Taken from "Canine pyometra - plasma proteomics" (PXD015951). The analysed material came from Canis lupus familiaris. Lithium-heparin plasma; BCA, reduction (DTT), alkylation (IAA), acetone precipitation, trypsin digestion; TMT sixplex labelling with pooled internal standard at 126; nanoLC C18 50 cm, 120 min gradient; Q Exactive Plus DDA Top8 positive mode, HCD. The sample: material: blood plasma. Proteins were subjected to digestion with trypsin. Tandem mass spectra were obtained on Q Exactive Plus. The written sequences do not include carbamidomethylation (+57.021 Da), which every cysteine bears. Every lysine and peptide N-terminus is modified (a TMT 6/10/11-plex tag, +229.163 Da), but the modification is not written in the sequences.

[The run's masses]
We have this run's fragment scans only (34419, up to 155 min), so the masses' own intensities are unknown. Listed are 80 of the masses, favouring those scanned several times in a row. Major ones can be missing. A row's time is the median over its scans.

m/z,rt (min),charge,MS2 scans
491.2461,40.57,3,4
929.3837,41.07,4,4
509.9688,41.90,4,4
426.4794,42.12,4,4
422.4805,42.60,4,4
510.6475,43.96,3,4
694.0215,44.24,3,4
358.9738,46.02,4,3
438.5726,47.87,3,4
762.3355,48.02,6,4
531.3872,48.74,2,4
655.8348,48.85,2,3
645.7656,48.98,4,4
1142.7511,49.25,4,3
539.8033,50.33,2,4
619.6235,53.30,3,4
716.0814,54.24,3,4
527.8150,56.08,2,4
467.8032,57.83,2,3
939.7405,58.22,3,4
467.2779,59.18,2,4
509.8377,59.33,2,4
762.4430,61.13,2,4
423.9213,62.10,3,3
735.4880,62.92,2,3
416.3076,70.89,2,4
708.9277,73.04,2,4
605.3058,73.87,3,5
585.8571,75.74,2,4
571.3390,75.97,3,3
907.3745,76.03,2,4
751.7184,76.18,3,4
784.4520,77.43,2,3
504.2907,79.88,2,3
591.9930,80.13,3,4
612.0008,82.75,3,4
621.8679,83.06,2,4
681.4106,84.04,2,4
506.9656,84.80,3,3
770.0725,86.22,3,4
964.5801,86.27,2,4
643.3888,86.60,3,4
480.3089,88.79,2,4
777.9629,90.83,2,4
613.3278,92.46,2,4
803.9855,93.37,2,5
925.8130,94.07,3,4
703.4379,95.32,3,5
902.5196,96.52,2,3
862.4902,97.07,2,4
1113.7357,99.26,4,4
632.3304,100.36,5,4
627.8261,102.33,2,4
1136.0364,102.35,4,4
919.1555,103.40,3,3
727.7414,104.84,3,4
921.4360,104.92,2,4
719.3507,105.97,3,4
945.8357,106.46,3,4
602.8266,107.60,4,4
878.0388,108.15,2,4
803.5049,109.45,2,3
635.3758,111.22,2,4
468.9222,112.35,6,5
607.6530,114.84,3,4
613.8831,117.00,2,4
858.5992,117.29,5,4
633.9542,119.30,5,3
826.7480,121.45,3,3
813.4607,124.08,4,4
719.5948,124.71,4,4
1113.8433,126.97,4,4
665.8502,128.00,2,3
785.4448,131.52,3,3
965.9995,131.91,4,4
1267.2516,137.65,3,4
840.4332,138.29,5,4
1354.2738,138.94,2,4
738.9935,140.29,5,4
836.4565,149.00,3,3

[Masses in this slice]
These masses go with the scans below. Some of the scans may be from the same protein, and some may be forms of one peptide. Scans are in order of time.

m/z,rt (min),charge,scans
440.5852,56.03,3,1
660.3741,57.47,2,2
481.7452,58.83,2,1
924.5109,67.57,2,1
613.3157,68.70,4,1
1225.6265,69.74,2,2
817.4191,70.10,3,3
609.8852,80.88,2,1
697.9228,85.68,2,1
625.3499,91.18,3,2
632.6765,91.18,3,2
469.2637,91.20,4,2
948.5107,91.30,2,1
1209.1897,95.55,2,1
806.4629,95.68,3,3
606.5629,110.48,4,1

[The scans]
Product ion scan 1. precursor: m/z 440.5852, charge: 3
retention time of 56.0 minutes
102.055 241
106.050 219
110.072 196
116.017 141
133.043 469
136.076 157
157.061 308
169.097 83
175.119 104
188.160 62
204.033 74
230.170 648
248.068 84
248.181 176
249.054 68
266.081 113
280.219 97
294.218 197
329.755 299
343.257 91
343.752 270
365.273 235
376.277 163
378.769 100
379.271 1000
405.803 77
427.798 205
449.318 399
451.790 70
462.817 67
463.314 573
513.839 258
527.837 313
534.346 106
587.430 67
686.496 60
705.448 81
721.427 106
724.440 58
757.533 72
Putative IDs:
* KVAPAECS (confidence 99%)
Ions assigned:
mz,ion
102.055,immonium E
106.050,y1
133.043,immonium C(cam)
230.170,cleaved tag
248.068,y2-H2O
266.081,y2
294.218,b1++
343.752,b2++
379.271,b3++
427.798,b4++
463.314,b5++
527.837,b6++
587.430,b1
686.496,b2
757.533,b3

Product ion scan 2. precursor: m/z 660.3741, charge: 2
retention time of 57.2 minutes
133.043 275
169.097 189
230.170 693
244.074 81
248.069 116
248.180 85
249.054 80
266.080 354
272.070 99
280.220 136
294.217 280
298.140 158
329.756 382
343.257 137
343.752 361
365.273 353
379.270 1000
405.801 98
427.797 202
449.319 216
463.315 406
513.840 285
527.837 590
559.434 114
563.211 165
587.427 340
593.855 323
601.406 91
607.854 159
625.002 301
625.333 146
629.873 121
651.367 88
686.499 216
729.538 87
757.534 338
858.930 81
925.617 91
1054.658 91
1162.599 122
The same neutral mass as scan 1, at another charge. Shared peaks include that scan's b1, b2, b3, b4++, b5++, b6++ and y2.
Putative IDs:
* KVAPAECS (confidence 99%)
Ions assigned:
mz,ion
133.043,immonium C(cam)
230.170,cleaved tag
248.069,y2-H2O
266.080,y2
298.140,internal-PAE
427.797,b4++
463.315,b5++
527.837,b6++
559.434,a1
563.211,y5
587.427,b1
607.854,b7++
651.367,p-H2O++
686.499,b2
729.538,a3
757.534,b3
925.617,b5
1054.658,b6

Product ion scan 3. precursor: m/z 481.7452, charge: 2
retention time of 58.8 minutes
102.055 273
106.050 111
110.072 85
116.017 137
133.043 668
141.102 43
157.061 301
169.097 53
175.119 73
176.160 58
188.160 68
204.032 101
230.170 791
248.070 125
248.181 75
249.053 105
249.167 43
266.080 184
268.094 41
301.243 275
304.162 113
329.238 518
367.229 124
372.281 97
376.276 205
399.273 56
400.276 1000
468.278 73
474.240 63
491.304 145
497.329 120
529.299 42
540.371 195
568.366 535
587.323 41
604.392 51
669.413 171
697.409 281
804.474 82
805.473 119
Compared with scan 2, the neutral mass is about 357.26 Da lighter. Shared peaks include scan 2's y2. Shifted by that mass: scan 2's b2 to 329.238 (b1 here), b3 to 400.276 (b2 here), b5 to 568.366 (b4 here), b6 to 697.409 (b5 here).
Putative IDs:
* VAPAECS (confidence 99%)
Ions assigned:
mz,ion
102.055,immonium E
106.050,y1
133.043,immonium C(cam)
141.102,internal-AP-CO
169.097,internal-AP
230.170,cleaved tag
248.070,y2-H2O
266.080,y2
301.243,a1
329.238,b1
372.281,a2
400.276,b2
497.329,b3
540.371,a4
568.366,b4
669.413,a5
697.409,b5

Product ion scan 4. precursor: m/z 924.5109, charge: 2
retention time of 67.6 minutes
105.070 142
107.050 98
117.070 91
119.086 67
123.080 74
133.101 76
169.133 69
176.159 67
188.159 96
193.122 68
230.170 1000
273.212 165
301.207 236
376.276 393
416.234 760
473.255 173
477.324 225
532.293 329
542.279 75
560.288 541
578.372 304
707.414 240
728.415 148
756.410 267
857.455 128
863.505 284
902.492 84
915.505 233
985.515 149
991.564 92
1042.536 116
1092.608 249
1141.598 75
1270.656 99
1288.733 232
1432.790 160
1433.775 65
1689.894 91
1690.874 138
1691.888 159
Putative IDs:
* ADGSPVTQGVETTK (confidence 99%)
Ions assigned:
mz,ion
230.170,cleaved tag
273.212,a1
301.207,b1
376.276,y1
416.234,b2
473.255,b3
477.324,y2
532.293,a4
542.279,b4-H2O
560.288,b4
578.372,y3
707.414,y4
728.415,a6
756.410,b6
857.455,b7
863.505,y6
915.505,p-H2O++
985.515,b8
991.564,y7
1042.536,b9
1092.608,y8
1141.598,b10
1270.656,b11
1288.733,y10
1432.790,y12

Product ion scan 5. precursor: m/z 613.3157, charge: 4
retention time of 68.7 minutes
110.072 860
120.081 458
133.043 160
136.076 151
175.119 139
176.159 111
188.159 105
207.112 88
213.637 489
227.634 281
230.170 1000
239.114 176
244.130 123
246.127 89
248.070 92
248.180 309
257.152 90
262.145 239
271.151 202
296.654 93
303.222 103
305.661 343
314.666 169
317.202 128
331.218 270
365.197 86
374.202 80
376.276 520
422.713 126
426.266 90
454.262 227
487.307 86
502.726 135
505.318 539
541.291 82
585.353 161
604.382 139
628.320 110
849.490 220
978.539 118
Putative IDs:
* SHSSFSCLVTHEGSTVEK (confidence 99%)
Ions assigned:
mz,ion
110.072,immonium H
120.081,immonium F
133.043,immonium C(cam)
227.634,b2++
230.170,cleaved tag
239.114,internal-TH
248.070,internal-SC
262.145,b3-H2O++
271.151,b3++
305.661,b4-H2O++
314.666,b4++
317.202,b1
376.276,y1
422.713,b6-H2O++
426.266,a2
454.262,b2
487.307,y2-H2O
502.726,b7-H2O++
505.318,y2
541.291,b3
604.382,y3
628.320,b4
849.490,y6
978.539,y7

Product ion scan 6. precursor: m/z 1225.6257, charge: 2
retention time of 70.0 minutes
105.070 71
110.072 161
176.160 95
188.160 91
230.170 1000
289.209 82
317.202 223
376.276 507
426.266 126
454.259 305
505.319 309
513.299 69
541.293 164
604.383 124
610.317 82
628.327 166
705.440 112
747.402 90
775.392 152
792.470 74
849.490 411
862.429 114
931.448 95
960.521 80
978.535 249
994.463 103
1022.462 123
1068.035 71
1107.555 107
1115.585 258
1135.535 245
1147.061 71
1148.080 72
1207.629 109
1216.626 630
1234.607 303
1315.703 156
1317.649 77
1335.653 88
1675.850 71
The same neutral mass as scan 5, in a different charge state. The peaks in common include scan 5's b2, b3, b4, y1, y2, y3, y6 and y7.
Putative IDs:
* SHSSFSCLVTHEGSTVEK (confidence 99%)
Ions assigned:
mz,ion
110.072,immonium H
230.170,cleaved tag
289.209,a1
317.202,b1
376.276,y1
426.266,a2
454.259,b2
505.319,y2
513.299,a3
541.293,b3
604.383,y3
610.317,b4-H2O
628.327,b4
705.440,y4
747.402,a5
775.392,b5
792.470,y5
849.490,y6
862.429,b6
960.521,y7-H2O
978.535,y7
994.463,a7
1022.462,b7
1115.585,y8
1135.535,b8
1216.626,y9
1234.607,b9
1315.703,y10
1317.649,b10-H2O
1335.653,b10
1675.850,y13

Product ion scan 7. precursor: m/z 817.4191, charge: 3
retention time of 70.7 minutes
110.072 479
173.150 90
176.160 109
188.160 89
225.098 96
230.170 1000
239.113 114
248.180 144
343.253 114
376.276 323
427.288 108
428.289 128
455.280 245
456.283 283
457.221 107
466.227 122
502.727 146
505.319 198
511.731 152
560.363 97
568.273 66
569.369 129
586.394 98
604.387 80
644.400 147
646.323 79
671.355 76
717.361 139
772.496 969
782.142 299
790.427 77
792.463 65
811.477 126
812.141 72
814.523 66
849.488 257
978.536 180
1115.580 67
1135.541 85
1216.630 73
The same neutral mass as scan 6, at another charge. The peaks in common include that scan's y1, y2, y3, y5, y6, y7, y8 and y9.
Putative IDs:
* SHSSFSCLVTHEGSTVEK (confidence 99%)
Ions assigned:
mz,ion
110.072,immonium H
230.170,cleaved tag
376.276,y1
502.727,b7-H2O++
505.319,y2
511.731,b7++
568.273,b8++
604.387,y3
792.463,y5
849.488,y6
978.536,y7
1115.580,y8
1135.541,b8
1216.630,y9

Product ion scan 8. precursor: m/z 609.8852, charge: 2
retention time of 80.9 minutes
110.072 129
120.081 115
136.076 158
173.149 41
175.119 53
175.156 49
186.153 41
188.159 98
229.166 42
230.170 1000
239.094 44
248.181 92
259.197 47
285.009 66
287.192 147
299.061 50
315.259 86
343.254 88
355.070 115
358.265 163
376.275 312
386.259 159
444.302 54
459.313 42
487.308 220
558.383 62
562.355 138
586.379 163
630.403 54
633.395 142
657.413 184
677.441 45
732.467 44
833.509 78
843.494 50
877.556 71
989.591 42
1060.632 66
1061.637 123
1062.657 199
Putative IDs:
* GVTVAWK (confidence 99%)
Ions assigned:
mz,ion
230.170,cleaved tag
259.197,a1
287.192,b1
358.265,a2
376.275,y1
386.259,b2
459.313,a3
487.308,b3
558.383,a4
562.355,y2
586.379,b4
633.395,y3
657.413,b5
732.467,y4
833.509,y5
843.494,b6

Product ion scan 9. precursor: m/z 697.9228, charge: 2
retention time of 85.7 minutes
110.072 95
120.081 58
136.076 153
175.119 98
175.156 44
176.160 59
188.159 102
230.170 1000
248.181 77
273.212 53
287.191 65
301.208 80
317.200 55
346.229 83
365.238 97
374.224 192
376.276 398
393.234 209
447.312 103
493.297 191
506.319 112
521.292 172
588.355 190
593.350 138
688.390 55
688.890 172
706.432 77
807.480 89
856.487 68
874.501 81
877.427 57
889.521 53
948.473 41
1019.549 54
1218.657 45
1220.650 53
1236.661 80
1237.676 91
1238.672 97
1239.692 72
Putative IDs:
* YLSLTPDK (confidence 99%)
Ions assigned:
mz,ion
136.076,immonium Y
230.170,cleaved tag
365.238,a1
376.276,y1
393.234,b1
493.297,y7-NH3++
506.319,b2
588.355,y3
593.350,b3
706.432,b4
807.480,b5
889.521,y6
1019.549,b7

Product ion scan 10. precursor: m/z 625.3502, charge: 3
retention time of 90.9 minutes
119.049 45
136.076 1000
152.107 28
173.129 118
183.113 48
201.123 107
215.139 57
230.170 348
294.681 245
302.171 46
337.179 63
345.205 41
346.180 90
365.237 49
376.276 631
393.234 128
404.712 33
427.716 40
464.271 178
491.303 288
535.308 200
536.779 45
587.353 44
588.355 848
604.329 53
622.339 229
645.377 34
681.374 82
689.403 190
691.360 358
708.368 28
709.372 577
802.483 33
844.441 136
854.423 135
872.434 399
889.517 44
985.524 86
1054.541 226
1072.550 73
Relative to scan 9, this peptide measures about 479.20 Da heavier. The peaks in common include that scan's b1, y1, y3 and y6. Shifted by that mass: that scan's b2 to 985.524 (b7 here), b3 to 1072.550 (b8 here).
Putative IDs:
* YAASSYLSLTPDK (confidence 99%)
Ions assigned:
mz,ion
136.076,immonium Y
173.129,internal-LS-CO
183.113,internal-LS-H2O
201.123,internal-LS
215.139,internal-LT
230.170,cleaved tag
294.681,y3++
302.171,internal-SLT
345.205,y4++
365.237,a1
376.276,y1
393.234,b1
464.271,b2
491.303,y2
535.308,b3
588.355,y3
604.329,b4-H2O
622.339,b4
681.374,a5
689.403,y4
691.360,b5-H2O
709.372,b5
802.483,y5
844.441,a6
854.423,b6-H2O
872.434,b6
889.517,y6
985.524,b7
1054.541,b8-H2O
1072.550,b8

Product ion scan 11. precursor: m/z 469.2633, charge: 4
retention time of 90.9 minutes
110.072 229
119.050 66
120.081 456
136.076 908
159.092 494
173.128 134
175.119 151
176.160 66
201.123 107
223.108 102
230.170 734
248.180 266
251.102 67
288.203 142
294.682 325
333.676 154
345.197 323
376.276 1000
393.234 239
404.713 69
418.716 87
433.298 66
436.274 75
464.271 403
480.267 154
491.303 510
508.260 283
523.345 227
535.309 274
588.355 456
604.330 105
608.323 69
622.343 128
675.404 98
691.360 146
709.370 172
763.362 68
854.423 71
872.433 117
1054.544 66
Same neutral mass as scan 10, in a different charge state and at about the same time. Shared peaks include that scan's b3, b4, b5, b6, y1, y2, y3 and y3++.
Putative IDs:
* YAASSYLSLTPDK (confidence 99%)
Ions assigned:
mz,ion
136.076,immonium Y
173.128,internal-LS-CO
201.123,internal-LS
223.108,internal-SY-CO
230.170,cleaved tag
251.102,internal-SY
294.682,y3++
376.276,y1
393.234,b1
436.274,a2
464.271,b2
491.303,y2
535.309,b3
588.355,y3
604.330,b4-H2O
622.343,b4
691.360,b5-H2O
709.370,b5
854.423,b6-H2O
872.433,b6
1054.544,b8-H2O

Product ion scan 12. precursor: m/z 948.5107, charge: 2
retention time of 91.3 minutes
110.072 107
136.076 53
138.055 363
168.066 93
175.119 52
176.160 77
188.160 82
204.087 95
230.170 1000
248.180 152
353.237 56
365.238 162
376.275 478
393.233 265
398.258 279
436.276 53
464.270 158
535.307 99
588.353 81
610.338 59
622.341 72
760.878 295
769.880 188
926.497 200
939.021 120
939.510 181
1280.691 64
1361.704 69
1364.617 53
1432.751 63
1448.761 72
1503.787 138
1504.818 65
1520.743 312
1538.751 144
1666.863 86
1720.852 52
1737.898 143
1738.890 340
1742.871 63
Against scan 10, the neutral mass is about 21.98 Da heavier. Shared peaks include that scan's b1, b2, b3, b4 and y1. Moved by the same mass: that scan's y3 to 610.338.
Putative IDs:
* YAASSYLSLTPDK plus a sodium ion in place of a proton (+21.982 Da), site not determined (confidence 90%)
Ions assigned:
mz,ion
136.076,immonium Y
230.170,cleaved tag
365.238,a1
376.275,y1
393.233,b1
436.276,a2
464.270,b2
535.307,b3
610.338,y3
622.341,b4
939.510,p-H2O++
1361.704,y10
1432.751,y11
1503.787,y12
1520.743,b12

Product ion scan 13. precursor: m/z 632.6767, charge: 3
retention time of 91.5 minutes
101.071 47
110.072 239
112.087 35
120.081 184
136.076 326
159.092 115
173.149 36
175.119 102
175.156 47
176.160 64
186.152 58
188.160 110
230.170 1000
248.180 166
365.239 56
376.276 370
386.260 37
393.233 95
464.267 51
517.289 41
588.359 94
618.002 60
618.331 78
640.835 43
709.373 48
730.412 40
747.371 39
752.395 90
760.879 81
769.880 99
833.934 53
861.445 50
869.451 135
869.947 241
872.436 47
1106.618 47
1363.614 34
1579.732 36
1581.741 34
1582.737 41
Putative IDs:
* YAASSYLSLTPDK + a sodium ion in place of a proton (+21.982 Da) (site open) (confidence 40%)
Ions assigned:
mz,ion
136.076,immonium Y
230.170,cleaved tag
365.239,a1
376.276,y1
393.233,b1
464.267,b2
709.373,b5
752.395,y12++
872.436,b6

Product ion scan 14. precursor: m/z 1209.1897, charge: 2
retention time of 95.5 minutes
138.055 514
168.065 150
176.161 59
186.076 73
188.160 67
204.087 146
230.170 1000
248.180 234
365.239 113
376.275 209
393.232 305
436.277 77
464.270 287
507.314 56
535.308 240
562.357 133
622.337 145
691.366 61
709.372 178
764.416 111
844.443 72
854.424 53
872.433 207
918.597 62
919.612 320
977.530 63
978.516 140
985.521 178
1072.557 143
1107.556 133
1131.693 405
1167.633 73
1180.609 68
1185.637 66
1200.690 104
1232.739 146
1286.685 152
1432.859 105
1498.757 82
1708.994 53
Relative to scan 10, this peptide measures about 543.34 Da heavier. Recurring here: scan 10's b2, b3, b4, b5, b6, b7, b8 and y1. Shifted by that mass: that scan's y3 to 1131.693 (y5 here), y4 to 1232.739 (y6 here), y6 to 1432.859 (y8 here).
Putative IDs:
* YAASSYLSLTPDKWK (confidence 99%)
Ions assigned:
mz,ion
230.170,cleaved tag
365.239,a1
376.275,y1
393.232,b1
436.277,a2
464.270,b2
507.314,a3
535.308,b3
562.357,y2
622.337,b4
691.366,b5-H2O
709.372,b5
844.443,a6
854.424,b6-H2O
872.433,b6
919.612,y3
985.521,b7
1072.557,b8
1131.693,y5
1167.633,b9-H2O
1185.637,b9
1232.739,y6
1286.685,b10
1432.859,y8
1498.757,b12
1708.994,y10

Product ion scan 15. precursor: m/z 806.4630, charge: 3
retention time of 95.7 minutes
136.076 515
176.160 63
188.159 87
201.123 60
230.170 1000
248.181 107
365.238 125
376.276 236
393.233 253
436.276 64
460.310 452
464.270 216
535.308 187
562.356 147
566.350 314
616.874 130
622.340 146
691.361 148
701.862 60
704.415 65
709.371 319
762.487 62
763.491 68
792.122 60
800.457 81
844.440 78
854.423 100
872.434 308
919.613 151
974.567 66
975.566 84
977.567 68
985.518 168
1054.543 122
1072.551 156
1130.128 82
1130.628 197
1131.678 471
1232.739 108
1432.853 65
The same neutral mass as scan 14, in a different charge state and at about the same time. Recurring here: scan 14's b6, b7, b8, y1, y2, y3, y6 and y8.
Putative IDs:
* YAASSYLSLTPDKWK (confidence 99%)
Ions assigned:
mz,ion
136.076,immonium Y
201.123,internal-LS
230.170,cleaved tag
365.238,a1
376.276,y1
393.233,b1
436.276,a2
460.310,y3++
464.270,b2
535.308,b3
562.356,y2
566.350,y5++
616.874,y6++
622.340,b4
691.361,b5-H2O
709.371,b5
800.457,p-H2O+++
844.440,a6
854.423,b6-H2O
872.434,b6
919.613,y3
985.518,b7
1054.543,b8-H2O
1072.551,b8
1232.739,y6
1432.853,y8

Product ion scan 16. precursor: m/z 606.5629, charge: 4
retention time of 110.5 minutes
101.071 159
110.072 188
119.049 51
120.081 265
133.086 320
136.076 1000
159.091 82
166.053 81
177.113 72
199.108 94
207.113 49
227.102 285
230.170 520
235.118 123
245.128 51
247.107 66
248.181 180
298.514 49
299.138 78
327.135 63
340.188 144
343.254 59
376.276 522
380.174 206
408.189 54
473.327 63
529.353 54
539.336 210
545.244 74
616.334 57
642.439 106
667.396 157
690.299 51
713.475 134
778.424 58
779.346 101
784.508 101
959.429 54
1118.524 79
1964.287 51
Putative IDs: no reliable match

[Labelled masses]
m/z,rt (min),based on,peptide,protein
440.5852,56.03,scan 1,KVAPAECS,Ig-like domain-containing protein (A0A8C0P0U2)
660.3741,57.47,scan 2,KVAPAECS,Ig-like domain-containing protein (A0A8C0P0U2)
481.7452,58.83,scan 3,VAPAECS,Ig-like domain-containing protein (A0A8C0P0U2)
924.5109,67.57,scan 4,ADGSPVTQGVETTK,Ig-like domain-containing protein (A0A8C0P0U2)
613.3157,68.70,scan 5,SHSSFSCLVTHEGSTVEK,Ig-like domain-containing protein (A0A8C0P0U2)
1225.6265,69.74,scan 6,SHSSFSCLVTHEGSTVEK,Ig-like domain-containing protein (A0A8C0P0U2)
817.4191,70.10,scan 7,SHSSFSCLVTHEGSTVEK,Ig-like domain-containing protein (A0A8C0P0U2)
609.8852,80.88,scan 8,GVTVAWK,Ig-like domain-containing protein (A0A8C0P0U2)
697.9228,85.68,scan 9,YLSLTPDK,Ig-like domain-containing protein (A0A8C0P0U2)
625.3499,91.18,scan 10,YAASSYLSLTPDK,Ig-like domain-containing protein (A0A8C0P0U2)
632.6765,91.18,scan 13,YAASSYLSLTPDK with a sodium ion in place of a proton (+21.982 Da) (unlocalised) (only a guess),"Ig-like domain-containing protein (A0A8C0P0U2), if the peptide is right"
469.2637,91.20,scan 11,YAASSYLSLTPDK,Ig-like domain-containing protein (A0A8C0P0U2)
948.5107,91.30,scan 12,"YAASSYLSLTPDK, carrying a sodium ion in place of a proton (+21.982 Da) at an undetermined site",Ig-like domain-containing protein (A0A8C0P0U2)
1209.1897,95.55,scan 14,YAASSYLSLTPDKWK,Ig-like domain-containing protein (A0A8C0P0U2)
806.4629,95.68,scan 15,YAASSYLSLTPDKWK,Ig-like domain-containing protein (A0A8C0P0U2)
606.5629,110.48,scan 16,unknown,-

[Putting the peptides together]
- Scans 1, 2, 3, 4, 5, 6, 7, 8, 9, 10, 11, 12, 14 and 15: 8 peptides of Ig-like domain-containing protein (A0A8C0P0U2). These scans cover residues 158-178 and 187-227 of its 227 residues. Scan 13 may belong here too.